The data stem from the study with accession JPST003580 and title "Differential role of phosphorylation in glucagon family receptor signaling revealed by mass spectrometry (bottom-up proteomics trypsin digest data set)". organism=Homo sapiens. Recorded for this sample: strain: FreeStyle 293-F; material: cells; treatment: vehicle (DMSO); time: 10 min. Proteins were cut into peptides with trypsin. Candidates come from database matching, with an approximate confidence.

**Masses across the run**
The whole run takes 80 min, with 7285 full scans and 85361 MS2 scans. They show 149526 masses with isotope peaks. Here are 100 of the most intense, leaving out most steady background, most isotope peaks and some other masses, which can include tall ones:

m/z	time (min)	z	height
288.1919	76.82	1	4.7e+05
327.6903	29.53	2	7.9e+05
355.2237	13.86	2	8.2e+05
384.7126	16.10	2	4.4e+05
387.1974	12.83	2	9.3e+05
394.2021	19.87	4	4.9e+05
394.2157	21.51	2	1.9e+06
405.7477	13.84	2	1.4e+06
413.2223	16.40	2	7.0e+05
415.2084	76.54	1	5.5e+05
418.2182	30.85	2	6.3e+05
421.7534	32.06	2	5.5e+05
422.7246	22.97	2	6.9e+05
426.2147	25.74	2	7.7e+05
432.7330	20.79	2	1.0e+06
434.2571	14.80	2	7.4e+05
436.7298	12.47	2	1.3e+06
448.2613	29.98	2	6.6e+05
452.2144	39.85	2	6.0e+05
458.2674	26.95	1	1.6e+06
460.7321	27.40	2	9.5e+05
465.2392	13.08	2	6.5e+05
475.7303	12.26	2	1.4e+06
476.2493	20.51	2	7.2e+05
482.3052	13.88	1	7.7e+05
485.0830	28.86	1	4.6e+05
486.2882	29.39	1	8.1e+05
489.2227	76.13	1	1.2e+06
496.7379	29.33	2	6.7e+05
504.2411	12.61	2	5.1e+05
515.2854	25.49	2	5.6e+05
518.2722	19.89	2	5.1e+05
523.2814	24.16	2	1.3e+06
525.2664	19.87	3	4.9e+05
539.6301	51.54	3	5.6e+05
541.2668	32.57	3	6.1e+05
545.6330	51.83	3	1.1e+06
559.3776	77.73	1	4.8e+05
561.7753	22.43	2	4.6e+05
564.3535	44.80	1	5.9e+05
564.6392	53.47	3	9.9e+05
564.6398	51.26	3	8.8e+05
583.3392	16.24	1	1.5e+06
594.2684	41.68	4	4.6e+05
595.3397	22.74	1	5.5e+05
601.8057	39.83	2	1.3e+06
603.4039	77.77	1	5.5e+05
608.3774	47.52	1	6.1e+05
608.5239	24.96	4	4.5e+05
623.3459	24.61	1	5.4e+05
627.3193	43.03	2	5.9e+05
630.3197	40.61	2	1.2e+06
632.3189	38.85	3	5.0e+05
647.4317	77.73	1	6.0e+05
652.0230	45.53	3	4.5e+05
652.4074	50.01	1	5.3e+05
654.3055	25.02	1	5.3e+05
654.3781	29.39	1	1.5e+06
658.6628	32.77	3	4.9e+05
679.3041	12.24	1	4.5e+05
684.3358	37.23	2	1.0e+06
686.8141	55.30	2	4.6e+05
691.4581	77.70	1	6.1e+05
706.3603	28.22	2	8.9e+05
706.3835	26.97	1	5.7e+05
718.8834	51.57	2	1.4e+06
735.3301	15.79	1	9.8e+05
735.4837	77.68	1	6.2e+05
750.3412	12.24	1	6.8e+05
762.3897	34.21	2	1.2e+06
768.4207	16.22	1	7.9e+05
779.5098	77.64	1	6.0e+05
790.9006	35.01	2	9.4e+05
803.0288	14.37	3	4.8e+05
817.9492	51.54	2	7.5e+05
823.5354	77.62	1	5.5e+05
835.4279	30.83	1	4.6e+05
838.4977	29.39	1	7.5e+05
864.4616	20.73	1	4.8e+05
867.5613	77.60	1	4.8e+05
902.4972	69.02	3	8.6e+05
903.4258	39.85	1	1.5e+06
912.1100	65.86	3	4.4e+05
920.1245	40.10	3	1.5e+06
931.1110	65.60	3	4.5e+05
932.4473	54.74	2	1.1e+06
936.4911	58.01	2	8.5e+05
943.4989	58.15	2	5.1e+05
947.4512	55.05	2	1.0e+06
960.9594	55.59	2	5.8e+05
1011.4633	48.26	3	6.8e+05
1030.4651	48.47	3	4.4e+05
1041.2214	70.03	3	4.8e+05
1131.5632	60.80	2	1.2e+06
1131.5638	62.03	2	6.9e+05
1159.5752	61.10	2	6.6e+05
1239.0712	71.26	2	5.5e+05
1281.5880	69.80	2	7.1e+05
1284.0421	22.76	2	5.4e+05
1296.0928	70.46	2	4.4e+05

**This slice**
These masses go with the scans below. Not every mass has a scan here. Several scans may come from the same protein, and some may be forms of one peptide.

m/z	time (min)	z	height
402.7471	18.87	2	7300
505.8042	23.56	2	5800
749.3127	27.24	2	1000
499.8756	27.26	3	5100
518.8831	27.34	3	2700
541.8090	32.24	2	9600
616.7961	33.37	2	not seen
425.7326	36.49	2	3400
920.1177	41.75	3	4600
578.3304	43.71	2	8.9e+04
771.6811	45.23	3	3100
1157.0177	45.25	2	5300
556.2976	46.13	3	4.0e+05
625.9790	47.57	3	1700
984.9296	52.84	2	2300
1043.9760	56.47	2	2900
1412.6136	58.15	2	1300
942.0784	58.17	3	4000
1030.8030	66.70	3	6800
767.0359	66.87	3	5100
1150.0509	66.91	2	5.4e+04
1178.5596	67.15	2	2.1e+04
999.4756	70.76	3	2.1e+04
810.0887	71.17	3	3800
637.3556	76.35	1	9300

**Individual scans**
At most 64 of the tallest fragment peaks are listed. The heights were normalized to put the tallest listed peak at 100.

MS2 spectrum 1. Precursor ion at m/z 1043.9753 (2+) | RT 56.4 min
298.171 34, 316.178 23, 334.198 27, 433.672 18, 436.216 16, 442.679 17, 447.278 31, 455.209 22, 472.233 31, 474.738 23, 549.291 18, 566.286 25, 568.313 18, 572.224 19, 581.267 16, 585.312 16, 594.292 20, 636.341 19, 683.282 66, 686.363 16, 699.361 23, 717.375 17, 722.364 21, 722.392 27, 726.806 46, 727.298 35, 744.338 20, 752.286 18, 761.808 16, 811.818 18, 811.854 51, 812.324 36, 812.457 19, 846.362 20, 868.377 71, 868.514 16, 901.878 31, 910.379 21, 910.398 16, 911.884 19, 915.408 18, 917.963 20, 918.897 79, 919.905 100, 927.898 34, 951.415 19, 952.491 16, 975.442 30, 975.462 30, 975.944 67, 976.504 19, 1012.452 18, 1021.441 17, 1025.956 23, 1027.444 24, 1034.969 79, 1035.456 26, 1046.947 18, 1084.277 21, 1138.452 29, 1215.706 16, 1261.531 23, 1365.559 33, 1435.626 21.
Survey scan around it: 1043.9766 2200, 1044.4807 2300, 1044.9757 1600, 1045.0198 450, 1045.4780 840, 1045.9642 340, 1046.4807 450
Leading candidate: TPQNSADC[Carbamidomethyl]TYNLSSTLTLT (low)
Ion assignments:
  334.198 y(3)
  447.278 y(4)
  581.267 b(6)-H2O
  722.392 y(7)
  1034.969 p-H2O(2+)
  1035.456 p-NH3(2+)
  1138.452 b(10)
  1365.559 b(12)

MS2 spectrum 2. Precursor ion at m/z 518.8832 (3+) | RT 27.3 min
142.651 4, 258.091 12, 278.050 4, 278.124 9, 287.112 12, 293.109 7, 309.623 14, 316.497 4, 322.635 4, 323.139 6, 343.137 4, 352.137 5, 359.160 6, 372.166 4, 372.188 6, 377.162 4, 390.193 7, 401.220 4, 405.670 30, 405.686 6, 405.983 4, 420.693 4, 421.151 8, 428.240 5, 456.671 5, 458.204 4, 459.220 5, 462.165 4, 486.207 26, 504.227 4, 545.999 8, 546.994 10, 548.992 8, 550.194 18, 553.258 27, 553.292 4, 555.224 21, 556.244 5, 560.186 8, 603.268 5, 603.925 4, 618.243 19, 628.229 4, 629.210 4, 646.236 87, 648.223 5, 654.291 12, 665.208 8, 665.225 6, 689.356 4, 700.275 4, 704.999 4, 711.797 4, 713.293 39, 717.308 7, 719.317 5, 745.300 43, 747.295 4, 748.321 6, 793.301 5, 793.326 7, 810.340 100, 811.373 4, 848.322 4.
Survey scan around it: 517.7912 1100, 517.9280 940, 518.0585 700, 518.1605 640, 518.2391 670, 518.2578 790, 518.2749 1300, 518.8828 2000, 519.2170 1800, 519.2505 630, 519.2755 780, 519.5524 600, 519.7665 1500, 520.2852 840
Leading candidate: [Carbamidomethyl]-GAHYC[Carbamidomethyl]VPC[Carbamidomethyl]YENK (low); GAH[Carbamidomethyl]YC[Carbamidomethyl]VPC[Carbamidomethyl]YENK (very low)
The peaks do not settle the modification site.
Protein: Four and a half LIM domains protein 3 (FHL3, Q13643), if the peptide is right
Ion assignments for the first candidate:
  258.091 int. PC[Carbamidomethyl]
  293.109 int. YE
  323.139 b(3)
  372.166 int. AHY
  372.188 y(3)-H2O
  390.193 y(3)
  405.670 y(6)(2+)
  421.151 int. PC[Carbamidomethyl]Y
  486.207 b(4)
  550.194 int. PC[Carbamidomethyl]YE
  553.258 y(4)
  618.243 a(5)
  628.229 b(5)-H2O
  646.236 b(5)
  711.797 y(11)-H2O(2+)
  713.293 y(5)
  717.308 a(6)
  745.300 b(6)
  793.326 y(6)-NH3
  810.340 y(6)

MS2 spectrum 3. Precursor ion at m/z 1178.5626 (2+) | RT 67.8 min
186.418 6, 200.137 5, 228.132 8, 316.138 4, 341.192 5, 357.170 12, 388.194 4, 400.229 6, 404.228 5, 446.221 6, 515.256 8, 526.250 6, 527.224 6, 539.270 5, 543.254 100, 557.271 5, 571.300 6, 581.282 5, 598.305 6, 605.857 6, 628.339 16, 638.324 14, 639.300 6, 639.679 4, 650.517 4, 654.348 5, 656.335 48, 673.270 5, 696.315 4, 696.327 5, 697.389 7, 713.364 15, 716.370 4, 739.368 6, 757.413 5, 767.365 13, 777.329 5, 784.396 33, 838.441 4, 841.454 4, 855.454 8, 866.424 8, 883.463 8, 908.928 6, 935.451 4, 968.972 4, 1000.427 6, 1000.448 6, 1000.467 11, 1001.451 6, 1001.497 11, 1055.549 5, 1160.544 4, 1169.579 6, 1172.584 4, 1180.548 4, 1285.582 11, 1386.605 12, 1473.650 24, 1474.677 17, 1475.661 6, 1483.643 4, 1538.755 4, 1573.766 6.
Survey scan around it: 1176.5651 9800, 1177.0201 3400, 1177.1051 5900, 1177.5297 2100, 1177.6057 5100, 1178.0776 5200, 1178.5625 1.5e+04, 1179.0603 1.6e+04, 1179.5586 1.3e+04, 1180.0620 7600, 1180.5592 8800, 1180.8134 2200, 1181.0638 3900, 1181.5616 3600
Leading candidate: HKSNITFNNNDTVSFLE[Carbamidomethyl]YR (very low); [Carbamidomethyl]-HKSNITFNNNDTVSFLEYR (very low)
The peaks do not settle the modification site.
Protein: Scavenger receptor class B member 1 (SCARB1, Q8WTV0), if the peptide is right
Ion assignments for the first candidate:
  767.365 y(5)-NH3
  784.396 y(5)
  1001.451 b(17)-NH3(2+)
  1169.579 p-H2O(2+)
  1285.582 b(11)

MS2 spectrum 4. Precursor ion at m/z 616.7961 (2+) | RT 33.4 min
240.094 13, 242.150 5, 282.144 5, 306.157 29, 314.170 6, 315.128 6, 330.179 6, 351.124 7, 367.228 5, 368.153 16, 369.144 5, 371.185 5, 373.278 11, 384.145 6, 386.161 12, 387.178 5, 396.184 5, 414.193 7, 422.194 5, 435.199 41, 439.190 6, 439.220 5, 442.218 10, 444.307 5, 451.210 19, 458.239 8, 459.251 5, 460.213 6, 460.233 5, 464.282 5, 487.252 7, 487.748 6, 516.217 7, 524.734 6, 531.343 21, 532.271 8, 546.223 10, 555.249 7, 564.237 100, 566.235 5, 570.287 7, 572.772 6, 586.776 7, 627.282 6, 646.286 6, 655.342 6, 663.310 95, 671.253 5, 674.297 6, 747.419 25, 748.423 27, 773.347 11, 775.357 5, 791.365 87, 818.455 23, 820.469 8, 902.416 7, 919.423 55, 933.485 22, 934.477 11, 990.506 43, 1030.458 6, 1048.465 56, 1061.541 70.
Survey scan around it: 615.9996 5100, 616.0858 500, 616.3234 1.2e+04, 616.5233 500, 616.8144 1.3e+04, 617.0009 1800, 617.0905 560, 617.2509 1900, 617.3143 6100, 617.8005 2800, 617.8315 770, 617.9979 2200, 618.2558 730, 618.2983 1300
Leading candidate: ALEQQVEEMR (very high)
Protein: Myosin-10 (MYH10, P35580)
Ion assignments:
  306.157 y(2)
  314.170 b(3)
  368.153 int. EQQ-H2O
  386.161 int. EQQ
  387.178 y(6)-H2O(2+)
  396.184 y(6)(2+)
  435.199 y(3)
  442.218 b(4)
  451.210 y(7)-H2O(2+)
  460.213 y(7)(2+)
  516.217 y(8)-NH3(2+)
  524.734 y(8)(2+)
  546.223 y(4)-H2O
  564.237 y(4)
  570.287 b(5)
  572.772 y(9)-NH3(2+)
  646.286 y(5)-NH3
  663.310 y(5)
  773.347 y(6)-H2O
  791.365 y(6)
  902.416 y(7)-NH3
  919.423 y(7)
  1030.458 y(8)-H2O
  1048.465 y(8)
Another precursor seems to contribute: AVAGDASESALLK (2+, m/z 616.32): b(3) 242.150, y(3) 373.278, b(5) 414.193, y(5) 531.343, y(7) 747.419, y(8) 818.455, y(9) 933.485, y(10) 990.506, y(11) 1061.541

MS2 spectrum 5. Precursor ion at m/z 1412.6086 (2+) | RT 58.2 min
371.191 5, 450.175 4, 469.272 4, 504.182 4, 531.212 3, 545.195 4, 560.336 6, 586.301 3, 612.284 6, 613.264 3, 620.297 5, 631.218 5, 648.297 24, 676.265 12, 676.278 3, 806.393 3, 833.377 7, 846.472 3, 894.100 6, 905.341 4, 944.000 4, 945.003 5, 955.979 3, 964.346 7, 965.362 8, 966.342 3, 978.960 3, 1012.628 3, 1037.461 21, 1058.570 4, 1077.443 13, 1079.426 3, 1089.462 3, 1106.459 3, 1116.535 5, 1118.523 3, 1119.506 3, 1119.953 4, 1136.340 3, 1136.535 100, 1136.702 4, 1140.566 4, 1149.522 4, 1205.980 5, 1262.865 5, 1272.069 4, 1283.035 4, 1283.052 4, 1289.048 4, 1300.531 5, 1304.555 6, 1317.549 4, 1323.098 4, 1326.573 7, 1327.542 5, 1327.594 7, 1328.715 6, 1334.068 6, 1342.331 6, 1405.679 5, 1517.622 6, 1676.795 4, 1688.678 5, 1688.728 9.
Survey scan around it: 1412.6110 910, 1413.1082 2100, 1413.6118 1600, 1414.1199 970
Leading candidate: C[Carbamidomethyl]STSLVGQGFVPDGDQVLC[Carbamidomethyl]QGC[Carbamidomethyl]SQAGP (high)
Protein: Four and a half LIM domains protein 3 (FHL3, Q13643)
Ion assignments:
  531.212 b(5)-H2O
  648.297 b(6)
  676.278 y(7)
  833.377 b(8)
  964.346 y(9)
  1037.461 b(10)
  1077.443 y(10)
  1118.523 b(11)-H2O
  1119.506 b(11)-NH3
  1136.535 b(11)
  1304.555 y(12)
  1688.678 y(16)

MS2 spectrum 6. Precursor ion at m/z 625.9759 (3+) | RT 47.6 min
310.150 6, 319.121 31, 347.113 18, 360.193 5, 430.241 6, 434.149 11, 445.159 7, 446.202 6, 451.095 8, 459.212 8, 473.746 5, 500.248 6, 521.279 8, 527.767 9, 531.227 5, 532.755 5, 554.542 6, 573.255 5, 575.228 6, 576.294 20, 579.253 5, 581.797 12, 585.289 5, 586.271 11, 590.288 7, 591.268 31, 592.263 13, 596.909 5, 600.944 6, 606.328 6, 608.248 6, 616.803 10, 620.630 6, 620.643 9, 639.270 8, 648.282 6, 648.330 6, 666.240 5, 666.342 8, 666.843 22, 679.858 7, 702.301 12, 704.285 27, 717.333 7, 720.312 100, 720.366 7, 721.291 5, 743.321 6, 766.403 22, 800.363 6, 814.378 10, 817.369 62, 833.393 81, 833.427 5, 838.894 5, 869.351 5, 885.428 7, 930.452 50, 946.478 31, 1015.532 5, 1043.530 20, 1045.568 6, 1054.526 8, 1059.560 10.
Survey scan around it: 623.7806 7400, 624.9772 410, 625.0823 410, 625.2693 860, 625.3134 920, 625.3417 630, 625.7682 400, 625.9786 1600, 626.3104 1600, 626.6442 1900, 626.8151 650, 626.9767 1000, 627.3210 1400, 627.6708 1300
Leading candidate: [Carbamidomethyl]-KMEEEILLLEDQNSK (very low); KM[Carbamidomethyl]EEEILLLEDQNSK (very low); KME[Carbamidomethyl]EEILLLEDQNSK (very low); K[Carbamidomethyl]MEEEILLLEDQNSK (very low)
The peaks do not settle the modification site.
Protein: Myosin-10 (MYH10, P35580), if the peptide is right
Ion assignments for the first candidate:
  446.202 b(3)
  459.212 y(4)-NH3
  473.746 y(8)(2+)
  521.279 y(9)-H2O(2+)
  573.255 y(5)-H2O
  591.268 y(5)
  702.301 y(6)-H2O
  704.285 b(5)
  720.312 y(6)
  817.369 b(6)
  833.393 y(7)
  930.452 b(7)
  946.478 y(8)
  1043.530 b(8)
  1059.560 y(9)

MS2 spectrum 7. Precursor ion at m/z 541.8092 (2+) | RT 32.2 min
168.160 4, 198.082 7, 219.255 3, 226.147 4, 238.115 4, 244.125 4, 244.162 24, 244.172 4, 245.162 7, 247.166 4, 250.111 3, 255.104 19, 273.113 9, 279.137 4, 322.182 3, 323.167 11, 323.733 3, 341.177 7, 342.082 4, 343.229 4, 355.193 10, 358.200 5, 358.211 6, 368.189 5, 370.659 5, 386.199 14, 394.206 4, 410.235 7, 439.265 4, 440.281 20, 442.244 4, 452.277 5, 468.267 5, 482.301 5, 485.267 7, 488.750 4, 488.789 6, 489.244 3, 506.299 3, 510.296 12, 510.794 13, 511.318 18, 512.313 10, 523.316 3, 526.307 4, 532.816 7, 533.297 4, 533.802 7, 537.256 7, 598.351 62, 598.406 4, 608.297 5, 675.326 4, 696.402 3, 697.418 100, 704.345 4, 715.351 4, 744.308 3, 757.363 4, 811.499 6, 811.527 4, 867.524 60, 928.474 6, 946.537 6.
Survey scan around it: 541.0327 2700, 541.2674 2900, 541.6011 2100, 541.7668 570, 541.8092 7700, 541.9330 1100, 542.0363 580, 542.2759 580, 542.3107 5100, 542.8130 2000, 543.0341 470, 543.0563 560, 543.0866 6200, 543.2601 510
Leading candidate: none found

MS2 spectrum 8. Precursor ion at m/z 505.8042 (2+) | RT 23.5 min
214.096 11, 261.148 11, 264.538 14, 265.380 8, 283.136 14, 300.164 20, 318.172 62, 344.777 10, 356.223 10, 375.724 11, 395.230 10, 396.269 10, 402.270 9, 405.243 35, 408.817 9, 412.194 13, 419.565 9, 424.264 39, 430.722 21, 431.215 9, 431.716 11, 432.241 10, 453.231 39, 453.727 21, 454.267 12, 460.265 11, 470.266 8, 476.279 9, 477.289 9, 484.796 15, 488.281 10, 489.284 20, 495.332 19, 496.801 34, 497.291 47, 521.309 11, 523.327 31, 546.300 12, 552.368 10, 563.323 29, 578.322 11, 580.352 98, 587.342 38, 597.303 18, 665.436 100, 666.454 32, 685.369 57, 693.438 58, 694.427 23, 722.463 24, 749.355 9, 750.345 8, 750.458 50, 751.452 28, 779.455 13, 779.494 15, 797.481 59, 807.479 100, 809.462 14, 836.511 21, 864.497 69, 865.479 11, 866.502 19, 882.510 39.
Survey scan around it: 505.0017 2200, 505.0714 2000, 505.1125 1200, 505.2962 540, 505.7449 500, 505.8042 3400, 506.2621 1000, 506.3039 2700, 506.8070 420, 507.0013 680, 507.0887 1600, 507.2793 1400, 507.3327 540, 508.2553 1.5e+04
Leading candidate: [Carbamidomethyl]-RPIVGLGGGK (high)
Protein: Four and a half LIM domains protein 3 (FHL3, Q13643)
Ion assignments:
  300.164 y(4)-H2O
  318.172 y(4)
  396.269 a(3)
  424.264 b(3)
  488.281 y(6)
  496.801 p-H2O(2+)
  497.291 p-NH3(2+)
  523.327 b(4)
  563.323 b(5)-NH3
  580.352 b(5)
  587.342 y(7)
  665.436 a(6)
  693.438 b(6)
  722.463 a(7)
  750.458 b(7)
  797.481 y(9)
  807.479 b(8)
  864.497 b(9)

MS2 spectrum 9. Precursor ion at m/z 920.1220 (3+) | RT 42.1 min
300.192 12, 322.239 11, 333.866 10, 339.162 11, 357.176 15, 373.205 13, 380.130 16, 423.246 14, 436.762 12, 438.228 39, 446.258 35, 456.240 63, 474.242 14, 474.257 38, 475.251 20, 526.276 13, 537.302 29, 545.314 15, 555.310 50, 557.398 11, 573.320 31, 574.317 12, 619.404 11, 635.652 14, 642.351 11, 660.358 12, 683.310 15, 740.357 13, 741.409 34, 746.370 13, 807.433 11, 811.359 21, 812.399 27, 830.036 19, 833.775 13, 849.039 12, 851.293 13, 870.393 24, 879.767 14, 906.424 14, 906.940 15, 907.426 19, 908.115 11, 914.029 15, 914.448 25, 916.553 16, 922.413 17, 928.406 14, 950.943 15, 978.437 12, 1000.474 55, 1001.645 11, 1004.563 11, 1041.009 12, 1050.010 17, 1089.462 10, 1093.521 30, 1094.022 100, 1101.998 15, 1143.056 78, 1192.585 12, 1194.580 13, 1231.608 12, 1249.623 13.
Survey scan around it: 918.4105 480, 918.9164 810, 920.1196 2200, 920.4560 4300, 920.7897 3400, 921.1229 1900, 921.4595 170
Leading candidate: SLSSVVSVTSSSQPVTC[Carbamidomethyl]NVAHPATNTK (high)
Ion assignments:
  357.176 b(4)-H2O
  373.205 int. SSVV
  446.258 a(5)
  456.240 b(5)-H2O
  474.257 b(5)
  555.310 b(6)-H2O
  573.320 b(6)
  642.351 b(7)-H2O
  660.358 b(7)
  741.409 b(8)-H2O
  746.370 y(14)-H2O(2+)
  906.424 y(17)(2+)
  914.448 p-NH3(3+)
  1000.474 y(19)(2+)
  1041.009 y(20)-H2O(2+)
  1050.010 y(20)(2+)
  1093.521 y(21)(2+)
  1143.056 y(22)(2+)
  1192.585 y(23)(2+)
  1194.580 y(11)-H2O
  1231.608 b(13)-H2O
  1249.623 b(13)

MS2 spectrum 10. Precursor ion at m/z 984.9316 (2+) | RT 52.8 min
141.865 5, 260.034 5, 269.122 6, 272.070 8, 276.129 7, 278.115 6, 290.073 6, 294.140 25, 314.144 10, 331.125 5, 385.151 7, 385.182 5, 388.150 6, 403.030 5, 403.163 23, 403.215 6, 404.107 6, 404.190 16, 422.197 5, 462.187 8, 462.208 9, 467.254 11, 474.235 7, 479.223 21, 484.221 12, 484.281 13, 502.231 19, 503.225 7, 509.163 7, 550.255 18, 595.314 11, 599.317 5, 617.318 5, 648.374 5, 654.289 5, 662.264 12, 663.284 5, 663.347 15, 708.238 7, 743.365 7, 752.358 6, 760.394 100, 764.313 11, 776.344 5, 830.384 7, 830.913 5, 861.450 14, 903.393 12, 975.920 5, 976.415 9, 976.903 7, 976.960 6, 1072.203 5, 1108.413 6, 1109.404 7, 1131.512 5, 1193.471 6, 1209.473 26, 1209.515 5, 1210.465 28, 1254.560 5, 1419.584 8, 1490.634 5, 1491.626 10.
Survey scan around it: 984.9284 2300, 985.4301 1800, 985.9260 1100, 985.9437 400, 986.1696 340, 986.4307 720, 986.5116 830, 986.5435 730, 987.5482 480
Leading candidate: EC[Carbamidomethyl]LVC[Carbamidomethyl]TGC[Carbamidomethyl]QTPLAGQQF (very high)
Protein: Four and a half LIM domains protein 3 (FHL3, Q13643)
Ion assignments:
  272.070 b(2)-H2O
  290.073 b(2)
  294.140 y(2)
  314.144 int. GQQ
  385.151 b(3)-H2O
  385.182 int. AGQQ
  403.163 b(3)
  404.190 y(3)-H2O
  422.197 y(3)
  462.187 y(4)-NH3
  474.235 a(4)
  479.223 y(4)
  484.221 b(4)-H2O
  502.231 b(4)
  550.255 y(5)
  595.314 int. PLAGQQ
  662.264 b(5)
  663.347 y(6)
  743.365 y(7)-NH3
  760.394 y(7)
  861.450 y(8)
  975.920 p-H2O(2+)
  976.415 p-NH3(2+)
  1108.413 b(9)
  1131.512 y(10)-H2O
  1209.473 b(10)
  1419.584 b(12)
  1490.634 b(13)

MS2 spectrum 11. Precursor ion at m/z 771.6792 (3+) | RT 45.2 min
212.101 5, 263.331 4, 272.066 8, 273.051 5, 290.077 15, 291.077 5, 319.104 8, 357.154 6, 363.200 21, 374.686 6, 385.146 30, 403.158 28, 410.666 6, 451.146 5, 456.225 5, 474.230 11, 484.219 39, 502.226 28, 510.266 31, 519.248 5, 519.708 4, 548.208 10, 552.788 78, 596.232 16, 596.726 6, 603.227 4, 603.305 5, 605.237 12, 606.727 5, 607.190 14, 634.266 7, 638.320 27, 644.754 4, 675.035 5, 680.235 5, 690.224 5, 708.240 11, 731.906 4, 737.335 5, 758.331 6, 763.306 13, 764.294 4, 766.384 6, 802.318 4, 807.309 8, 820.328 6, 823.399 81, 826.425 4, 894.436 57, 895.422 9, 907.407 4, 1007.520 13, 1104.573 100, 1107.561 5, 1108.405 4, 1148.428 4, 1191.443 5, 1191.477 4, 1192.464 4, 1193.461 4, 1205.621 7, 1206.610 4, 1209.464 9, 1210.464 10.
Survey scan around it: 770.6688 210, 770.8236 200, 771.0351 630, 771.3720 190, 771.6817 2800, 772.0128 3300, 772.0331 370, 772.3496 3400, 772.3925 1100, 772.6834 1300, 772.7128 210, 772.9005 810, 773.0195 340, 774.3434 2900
Relative to scan 10, this peptide measures about 344.17 Da heavier. The peaks in common include scan 10's b(2), b(3), b(4), b(9) and b(10). Moved by the same mass: scan 10's y(2) to 638.320 (y(5) here), y(4) to 823.399 (y(7) here), y(5) to 894.436 (y(8) here), y(6) to 1007.520 (y(9) here), y(7) to 1104.573 (y(10) here).
Leading candidate: EC[Carbamidomethyl]LVC[Carbamidomethyl]TGC[Carbamidomethyl]QTPLAGQQFTSR (very high)
Protein: Four and a half LIM domains protein 3 (FHL3, Q13643)
Ion assignments:
  272.066 b(2)-H2O
  290.077 b(2)
  319.104 int. C[Carbamidomethyl]TG
  363.200 y(3)
  374.686 y(6)-H2O(2+)
  385.146 b(3)-H2O
  403.158 b(3)
  484.219 b(4)-H2O
  502.226 b(4)
  510.266 y(4)
  552.788 y(10)(2+)
  603.305 y(11)(2+)
  638.320 y(5)
  763.306 b(6)
  766.384 y(6)
  802.318 b(7)-H2O
  820.328 b(7)
  823.399 y(7)
  894.436 y(8)
  1007.520 y(9)
  1104.573 y(10)
  1108.405 b(9)
  1191.443 b(10)-H2O
  1205.621 y(11)
  1209.464 b(10)
  1210.464 b(10) 13C

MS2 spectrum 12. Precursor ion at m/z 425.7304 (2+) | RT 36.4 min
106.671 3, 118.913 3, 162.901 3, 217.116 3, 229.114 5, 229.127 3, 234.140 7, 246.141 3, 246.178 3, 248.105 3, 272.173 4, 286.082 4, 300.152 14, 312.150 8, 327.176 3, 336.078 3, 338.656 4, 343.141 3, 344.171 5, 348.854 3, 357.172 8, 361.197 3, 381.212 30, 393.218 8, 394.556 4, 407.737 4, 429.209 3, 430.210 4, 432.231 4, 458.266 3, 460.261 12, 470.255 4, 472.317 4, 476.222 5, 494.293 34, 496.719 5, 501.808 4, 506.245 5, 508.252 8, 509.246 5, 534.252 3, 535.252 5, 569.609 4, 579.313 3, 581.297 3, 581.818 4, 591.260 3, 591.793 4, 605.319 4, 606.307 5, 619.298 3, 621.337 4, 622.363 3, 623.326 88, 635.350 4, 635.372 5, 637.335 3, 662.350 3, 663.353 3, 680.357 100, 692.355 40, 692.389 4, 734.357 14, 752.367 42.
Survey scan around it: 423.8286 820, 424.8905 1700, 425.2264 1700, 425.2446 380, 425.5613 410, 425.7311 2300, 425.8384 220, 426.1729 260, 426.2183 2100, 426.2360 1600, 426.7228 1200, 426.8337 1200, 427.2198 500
Leading candidate: LNELSFK (very low); LN[Deamidated]QLFSK (very low); LNQ[Deamidated]LFSK (very low)
Ion assignments for the first candidate:
  357.172 b(3)
  381.212 y(3)
  470.255 b(4)
  494.293 y(4)
  605.319 y(5)-H2O
  606.307 y(5)-NH3

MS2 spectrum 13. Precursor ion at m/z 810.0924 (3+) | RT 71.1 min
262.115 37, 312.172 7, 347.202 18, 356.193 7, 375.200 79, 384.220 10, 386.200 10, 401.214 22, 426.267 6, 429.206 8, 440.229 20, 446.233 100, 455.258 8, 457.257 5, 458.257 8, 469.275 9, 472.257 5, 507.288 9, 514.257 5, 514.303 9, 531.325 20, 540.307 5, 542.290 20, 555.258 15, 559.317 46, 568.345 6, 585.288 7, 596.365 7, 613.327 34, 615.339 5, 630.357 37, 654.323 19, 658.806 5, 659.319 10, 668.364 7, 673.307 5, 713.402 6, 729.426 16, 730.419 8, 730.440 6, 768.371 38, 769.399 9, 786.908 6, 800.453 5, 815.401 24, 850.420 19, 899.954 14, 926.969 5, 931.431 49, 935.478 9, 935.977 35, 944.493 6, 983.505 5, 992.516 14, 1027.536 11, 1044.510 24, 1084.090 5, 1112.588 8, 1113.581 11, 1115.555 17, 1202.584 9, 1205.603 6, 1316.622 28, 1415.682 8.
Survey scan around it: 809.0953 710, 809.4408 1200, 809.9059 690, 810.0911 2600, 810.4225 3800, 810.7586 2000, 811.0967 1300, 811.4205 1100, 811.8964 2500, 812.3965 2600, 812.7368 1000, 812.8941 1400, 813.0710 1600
Leading candidate: [Carbamidomethyl]-FGLALAVAGGVVNSALYNVDAGHR (high)
Protein: Prohibitin 1 (PHB1, P35232)
Ion assignments:
  262.115 b(2)
  312.172 y(2)
  347.202 a(3)
  375.200 b(3)
  386.200 int. NSAL
  440.229 y(4)
  446.233 b(4)
  514.257 y(9)-NH3(2+)
  531.325 a(5)
  555.258 y(5)
  559.317 b(5)
  630.357 b(6)
  654.323 y(6)
  658.806 y(12)(2+)
  729.426 b(7)
  768.371 y(7)
  800.453 b(8)
  850.420 y(17)(2+)
  899.954 y(18)(2+)
  926.969 y(19)-NH3(2+)
  931.431 y(8)
  935.478 y(19)(2+)
  983.505 y(20)-NH3(2+)
  1027.536 y(21)(2+)
  1044.510 y(9)
  1084.090 y(22)(2+)
  1112.588 y(23)(2+)
  1115.555 y(10)
  1202.584 y(11)
  1316.622 y(12)
  1415.682 y(13)

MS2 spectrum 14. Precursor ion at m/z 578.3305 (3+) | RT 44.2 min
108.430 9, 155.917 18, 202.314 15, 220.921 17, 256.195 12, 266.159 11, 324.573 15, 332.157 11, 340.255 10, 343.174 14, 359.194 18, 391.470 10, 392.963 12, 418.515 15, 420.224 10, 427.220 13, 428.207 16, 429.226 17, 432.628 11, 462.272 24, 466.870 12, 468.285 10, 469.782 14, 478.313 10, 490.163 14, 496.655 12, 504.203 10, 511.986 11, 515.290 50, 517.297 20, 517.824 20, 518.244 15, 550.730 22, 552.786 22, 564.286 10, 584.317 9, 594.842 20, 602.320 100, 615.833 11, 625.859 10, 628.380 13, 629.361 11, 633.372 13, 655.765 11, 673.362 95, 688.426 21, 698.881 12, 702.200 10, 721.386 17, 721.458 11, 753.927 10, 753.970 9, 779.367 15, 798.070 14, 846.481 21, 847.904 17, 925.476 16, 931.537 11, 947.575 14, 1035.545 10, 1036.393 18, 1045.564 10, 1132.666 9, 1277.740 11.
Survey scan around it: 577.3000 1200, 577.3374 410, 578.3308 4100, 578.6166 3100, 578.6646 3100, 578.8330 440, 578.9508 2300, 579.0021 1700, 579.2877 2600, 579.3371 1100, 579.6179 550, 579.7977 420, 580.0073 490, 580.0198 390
Leading candidate: [Carbamidomethyl]-LLIYKASTLASGVPSR (very low); LLIYK[Carbamidomethyl]ASTLASGVPSR (very low)
The peaks do not settle the modification site.
Ion assignments for the first candidate:
  359.194 y(3)
  515.290 y(5)
  584.317 y(6)-H2O
  602.320 y(6)
  629.361 b(12)-H2O(2+)
  673.362 y(7)
  688.426 b(5)
  1045.564 y(11)

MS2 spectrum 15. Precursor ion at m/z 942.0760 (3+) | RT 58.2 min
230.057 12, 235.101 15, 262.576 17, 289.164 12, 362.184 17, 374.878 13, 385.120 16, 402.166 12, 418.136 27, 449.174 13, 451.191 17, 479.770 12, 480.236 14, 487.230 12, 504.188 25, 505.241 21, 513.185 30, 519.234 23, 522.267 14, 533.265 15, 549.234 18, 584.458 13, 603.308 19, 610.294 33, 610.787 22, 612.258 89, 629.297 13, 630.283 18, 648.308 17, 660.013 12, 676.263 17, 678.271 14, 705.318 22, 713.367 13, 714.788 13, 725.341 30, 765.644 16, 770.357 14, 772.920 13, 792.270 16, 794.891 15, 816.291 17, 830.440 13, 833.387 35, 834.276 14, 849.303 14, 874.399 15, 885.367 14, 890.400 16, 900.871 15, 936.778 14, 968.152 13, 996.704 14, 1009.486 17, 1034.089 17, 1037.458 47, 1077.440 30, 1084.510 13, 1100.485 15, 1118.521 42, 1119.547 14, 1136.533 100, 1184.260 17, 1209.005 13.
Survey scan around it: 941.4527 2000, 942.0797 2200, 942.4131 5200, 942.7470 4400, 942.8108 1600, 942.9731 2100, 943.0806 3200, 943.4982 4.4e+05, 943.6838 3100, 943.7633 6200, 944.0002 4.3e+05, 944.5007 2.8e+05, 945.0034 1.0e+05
Same neutral mass as scan 5, in a different charge state and at about the same time. The peaks in common include that scan's b(6), b(8), b(10), b(11), y(7) and y(10).
Leading candidate: C[Carbamidomethyl]STSLVGQGFVPDGDQVLC[Carbamidomethyl]QGC[Carbamidomethyl]SQAGP (high)
Protein: Four and a half LIM domains protein 3 (FHL3, Q13643)
Ion assignments:
  230.057 b(2)-H2O
  418.136 b(4)-H2O
  549.234 b(5)
  612.258 int. PDGDQV
  630.283 b(6)-H2O
  648.308 b(6)
  676.263 y(7)
  705.318 b(7)
  833.387 b(8)
  890.400 b(9)
  1037.458 b(10)
  1077.440 y(10)
  1118.521 b(11)-H2O
  1136.533 b(11)

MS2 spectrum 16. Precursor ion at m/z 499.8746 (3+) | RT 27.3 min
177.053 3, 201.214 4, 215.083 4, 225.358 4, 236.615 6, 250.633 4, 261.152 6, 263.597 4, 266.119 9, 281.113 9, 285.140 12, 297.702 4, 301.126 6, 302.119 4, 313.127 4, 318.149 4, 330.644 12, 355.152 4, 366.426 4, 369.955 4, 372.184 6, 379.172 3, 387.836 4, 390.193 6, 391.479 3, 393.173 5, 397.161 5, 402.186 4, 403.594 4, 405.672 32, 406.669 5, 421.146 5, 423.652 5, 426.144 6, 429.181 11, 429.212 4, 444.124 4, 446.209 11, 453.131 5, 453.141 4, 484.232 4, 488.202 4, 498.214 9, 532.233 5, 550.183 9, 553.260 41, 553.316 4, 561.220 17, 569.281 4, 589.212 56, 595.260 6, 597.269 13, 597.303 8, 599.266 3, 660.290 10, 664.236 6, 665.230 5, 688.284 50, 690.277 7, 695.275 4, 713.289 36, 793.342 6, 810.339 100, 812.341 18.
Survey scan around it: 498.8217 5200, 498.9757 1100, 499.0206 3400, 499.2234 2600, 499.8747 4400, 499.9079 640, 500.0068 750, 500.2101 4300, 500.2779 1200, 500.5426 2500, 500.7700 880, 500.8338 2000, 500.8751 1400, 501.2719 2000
Leading candidate: GAHYC[Carbamidomethyl]VPC[Carbamidomethyl]YENK (very high)
Protein: Four and a half LIM domains protein 3 (FHL3, Q13643)
Ion assignments:
  261.152 y(2)
  266.119 b(3)
  301.126 int. HY
  372.184 y(3)-H2O
  390.193 y(3)
  393.173 b(7)(2+)
  397.161 y(6)-NH3(2+)
  405.672 y(6)(2+)
  429.181 b(4)
  446.209 y(7)-H2O(2+)
  453.141 int. C[Carbamidomethyl]YE
  553.260 y(4)
  561.220 a(5)
  589.212 b(5)
  660.290 a(6)
  664.236 int. PC[Carbamidomethyl]YEN
  688.284 b(6)
  695.275 y(5)-H2O
  713.289 y(5)
  810.339 y(6)

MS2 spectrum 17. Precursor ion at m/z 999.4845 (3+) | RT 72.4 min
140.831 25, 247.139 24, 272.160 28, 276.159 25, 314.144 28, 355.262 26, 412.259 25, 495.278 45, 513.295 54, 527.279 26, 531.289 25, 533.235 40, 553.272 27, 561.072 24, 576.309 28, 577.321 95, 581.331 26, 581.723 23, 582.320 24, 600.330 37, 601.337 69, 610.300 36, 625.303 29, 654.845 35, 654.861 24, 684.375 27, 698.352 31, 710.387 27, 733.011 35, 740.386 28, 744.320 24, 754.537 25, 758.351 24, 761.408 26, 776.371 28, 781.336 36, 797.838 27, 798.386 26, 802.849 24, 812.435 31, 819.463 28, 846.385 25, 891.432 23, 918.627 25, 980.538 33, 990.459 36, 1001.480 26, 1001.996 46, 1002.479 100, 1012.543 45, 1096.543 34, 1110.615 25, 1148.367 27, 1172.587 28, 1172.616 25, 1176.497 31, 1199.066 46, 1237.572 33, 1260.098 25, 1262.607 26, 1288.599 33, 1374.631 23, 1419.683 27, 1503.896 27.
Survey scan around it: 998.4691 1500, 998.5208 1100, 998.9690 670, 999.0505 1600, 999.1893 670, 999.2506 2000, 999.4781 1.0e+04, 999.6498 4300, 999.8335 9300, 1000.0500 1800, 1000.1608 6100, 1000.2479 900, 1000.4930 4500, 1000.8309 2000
Leading candidate: EFIYASLKFSESLHRSSTEIDDMLR + a sodium ion in place of a proton (+21.982 Da) (site open) (low); PSSGNIPSSPTASGGGSPTSPRASLGTGTASPR (very low)
More than one sequence is compatible with the scan.
Protein: Exocyst complex component 6 (EXOC6, Q8TAG9), if the peptide is right
Ion assignments for the first candidate:
  846.385 b(7)
  891.432 y(7)

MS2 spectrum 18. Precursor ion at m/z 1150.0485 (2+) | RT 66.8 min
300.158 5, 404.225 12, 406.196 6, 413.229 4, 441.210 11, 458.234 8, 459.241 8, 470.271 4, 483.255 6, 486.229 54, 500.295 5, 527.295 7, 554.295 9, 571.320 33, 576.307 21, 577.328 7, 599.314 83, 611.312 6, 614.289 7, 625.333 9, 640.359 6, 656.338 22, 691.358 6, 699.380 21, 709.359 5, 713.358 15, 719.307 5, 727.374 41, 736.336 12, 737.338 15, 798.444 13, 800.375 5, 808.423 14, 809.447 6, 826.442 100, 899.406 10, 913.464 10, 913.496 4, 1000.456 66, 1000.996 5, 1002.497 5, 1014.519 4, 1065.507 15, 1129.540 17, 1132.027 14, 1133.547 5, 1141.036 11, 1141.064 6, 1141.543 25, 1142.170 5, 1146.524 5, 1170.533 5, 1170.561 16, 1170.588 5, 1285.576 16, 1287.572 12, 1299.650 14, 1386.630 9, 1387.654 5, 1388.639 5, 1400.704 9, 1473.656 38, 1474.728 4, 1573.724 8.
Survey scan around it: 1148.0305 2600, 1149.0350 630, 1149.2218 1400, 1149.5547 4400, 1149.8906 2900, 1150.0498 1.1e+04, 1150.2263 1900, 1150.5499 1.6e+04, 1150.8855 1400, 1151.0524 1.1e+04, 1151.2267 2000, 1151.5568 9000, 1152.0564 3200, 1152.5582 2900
Leading candidate: HKSNITFNNNDTVSFLEYR (high)
Protein: Scavenger receptor class B member 1 (SCARB1, Q8WTV0)
Ion assignments:
  709.359 y(5)-H2O
  727.374 y(5)
  736.336 y(12)(2+)
  913.464 y(7)
  1014.519 y(8)
  1129.540 y(9)
  1141.064 p-H2O(2+)
  1141.543 p-NH3(2+)
  1170.561 b(10)
  1285.576 b(11)
  1386.630 b(12)

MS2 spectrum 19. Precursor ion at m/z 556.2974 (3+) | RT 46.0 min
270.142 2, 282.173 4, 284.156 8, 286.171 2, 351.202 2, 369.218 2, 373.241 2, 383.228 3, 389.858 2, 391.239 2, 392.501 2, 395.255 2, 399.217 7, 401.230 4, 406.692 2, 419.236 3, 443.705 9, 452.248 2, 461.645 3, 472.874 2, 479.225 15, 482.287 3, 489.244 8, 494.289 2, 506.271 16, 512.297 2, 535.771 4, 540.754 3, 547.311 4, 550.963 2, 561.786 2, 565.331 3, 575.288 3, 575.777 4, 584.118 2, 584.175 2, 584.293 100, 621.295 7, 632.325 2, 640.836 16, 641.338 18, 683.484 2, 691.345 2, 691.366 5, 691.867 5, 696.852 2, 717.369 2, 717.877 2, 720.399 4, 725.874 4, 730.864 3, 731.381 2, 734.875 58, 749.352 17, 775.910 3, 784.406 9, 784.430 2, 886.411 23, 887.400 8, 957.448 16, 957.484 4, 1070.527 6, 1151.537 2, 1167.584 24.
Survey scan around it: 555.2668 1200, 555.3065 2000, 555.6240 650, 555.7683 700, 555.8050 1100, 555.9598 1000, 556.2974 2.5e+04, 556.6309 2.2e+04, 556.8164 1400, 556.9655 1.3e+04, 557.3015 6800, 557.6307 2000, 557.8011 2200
Leading candidate: unassigned

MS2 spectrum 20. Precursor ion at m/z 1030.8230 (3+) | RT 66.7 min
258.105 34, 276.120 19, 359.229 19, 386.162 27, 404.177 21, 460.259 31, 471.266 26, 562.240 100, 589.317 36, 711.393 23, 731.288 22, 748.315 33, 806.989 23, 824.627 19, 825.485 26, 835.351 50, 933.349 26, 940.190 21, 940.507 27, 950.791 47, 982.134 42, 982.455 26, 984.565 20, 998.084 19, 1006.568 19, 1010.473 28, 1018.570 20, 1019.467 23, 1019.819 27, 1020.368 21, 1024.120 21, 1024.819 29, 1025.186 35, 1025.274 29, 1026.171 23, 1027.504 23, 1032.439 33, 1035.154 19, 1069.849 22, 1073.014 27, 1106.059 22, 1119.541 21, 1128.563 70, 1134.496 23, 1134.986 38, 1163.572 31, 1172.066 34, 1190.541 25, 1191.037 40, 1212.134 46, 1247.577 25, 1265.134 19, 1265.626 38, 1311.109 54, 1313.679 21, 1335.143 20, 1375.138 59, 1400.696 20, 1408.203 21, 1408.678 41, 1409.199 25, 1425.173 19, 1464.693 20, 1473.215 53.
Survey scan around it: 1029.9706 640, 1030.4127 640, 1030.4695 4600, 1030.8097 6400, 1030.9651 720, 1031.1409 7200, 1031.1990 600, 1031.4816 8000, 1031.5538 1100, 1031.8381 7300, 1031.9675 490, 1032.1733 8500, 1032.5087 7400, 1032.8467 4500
Leading candidate: EIVQQLIDEYHAATRPDYISWGTQEQ (high)
Protein: Tubulin gamma-1 chain (TUBG1, P23258)
Ion assignments:
  258.105 y(2)-H2O
  276.120 y(2)
  386.162 y(3)-H2O
  404.177 y(3)
  562.240 y(5)
  711.393 b(6)
  731.288 y(6)-NH3
  748.315 y(6)
  835.351 y(7)
  1024.819 p-H2O(3+)
  1119.541 b(19)-H2O(2+)
  1128.563 b(19)(2+)
  1163.572 b(20)-NH3(2+)
  1172.066 b(20)(2+)
  1190.541 y(20)(2+)
  1191.037 y(20)(2+) 13C
  1265.134 b(21)(2+)
  1265.626 b(21)(2+) 13C
  1311.109 y(22)(2+)
  1335.143 b(23)-H2O(2+)
  1375.138 y(23)(2+)
  1408.203 b(24)(2+)

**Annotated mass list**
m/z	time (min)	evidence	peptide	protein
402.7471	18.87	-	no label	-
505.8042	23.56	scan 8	[Carbamidomethyl]-RPIVGLGGGK	FHL3
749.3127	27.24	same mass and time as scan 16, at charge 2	GAHYC[Carbamidomethyl]VPC[Carbamidomethyl]YENK	FHL3
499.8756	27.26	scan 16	GAHYC[Carbamidomethyl]VPC[Carbamidomethyl]YENK	FHL3
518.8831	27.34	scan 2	[Carbamidomethyl]-GAHYC[Carbamidomethyl]VPC[Carbamidomethyl]YENK (uncertain)	FHL3, if the peptide is right
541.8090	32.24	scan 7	no label	-
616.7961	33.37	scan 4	ALEQQVEEMR	MYH10
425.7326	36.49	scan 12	LNELSFK (only a guess)	-
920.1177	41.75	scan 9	SLSSVVSVTSSSQPVTC[Carbamidomethyl]NVAHPATNTK	-
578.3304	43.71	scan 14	[Carbamidomethyl]-LLIYKASTLASGVPSR (only a guess)	-
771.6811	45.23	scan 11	EC[Carbamidomethyl]LVC[Carbamidomethyl]TGC[Carbamidomethyl]QTPLAGQQFTSR	FHL3
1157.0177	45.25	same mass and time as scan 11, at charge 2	EC[Carbamidomethyl]LVC[Carbamidomethyl]TGC[Carbamidomethyl]QTPLAGQQFTSR	FHL3
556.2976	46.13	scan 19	no label	-
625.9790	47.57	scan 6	[Carbamidomethyl]-KMEEEILLLEDQNSK (only a guess)	MYH10, if the peptide is right
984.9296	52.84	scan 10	EC[Carbamidomethyl]LVC[Carbamidomethyl]TGC[Carbamidomethyl]QTPLAGQQF	FHL3
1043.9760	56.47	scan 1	TPQNSADC[Carbamidomethyl]TYNLSSTLTLT (uncertain)	-
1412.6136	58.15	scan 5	C[Carbamidomethyl]STSLVGQGFVPDGDQVLC[Carbamidomethyl]QGC[Carbamidomethyl]SQAGP	FHL3
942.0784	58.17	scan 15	C[Carbamidomethyl]STSLVGQGFVPDGDQVLC[Carbamidomethyl]QGC[Carbamidomethyl]SQAGP	FHL3
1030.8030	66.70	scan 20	EIVQQLIDEYHAATRPDYISWGTQEQ	TUBG1
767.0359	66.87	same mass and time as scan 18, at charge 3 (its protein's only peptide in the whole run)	HKSNITFNNNDTVSFLEYR	SCARB1 (rests on one peptide)
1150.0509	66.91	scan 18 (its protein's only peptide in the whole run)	HKSNITFNNNDTVSFLEYR	SCARB1 (rests on one peptide)
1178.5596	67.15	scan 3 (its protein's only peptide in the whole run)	HKSNITFNNNDTVSFLE[Carbamidomethyl]YR (only a guess)	SCARB1, if the peptide is right (rests on one peptide)
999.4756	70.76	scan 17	EFIYASLKFSESLHRSSTEIDDMLR with a sodium ion in place of a proton (+21.982 Da); the site is not settled (only a guess)	EXOC6, if the peptide is right
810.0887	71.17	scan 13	[Carbamidomethyl]-FGLALAVAGGVVNSALYNVDAGHR	PHB1
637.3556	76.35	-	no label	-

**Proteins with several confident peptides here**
- Scans 5, 8, 10, 11, 15 and 16: 5 peptides of Four and a half LIM domains protein 3 (FHL3, Q13643). These scans cover residues 146-157, 184-203, 226-235 and 254-280 of its 280 residues. Scan 2 may belong here too.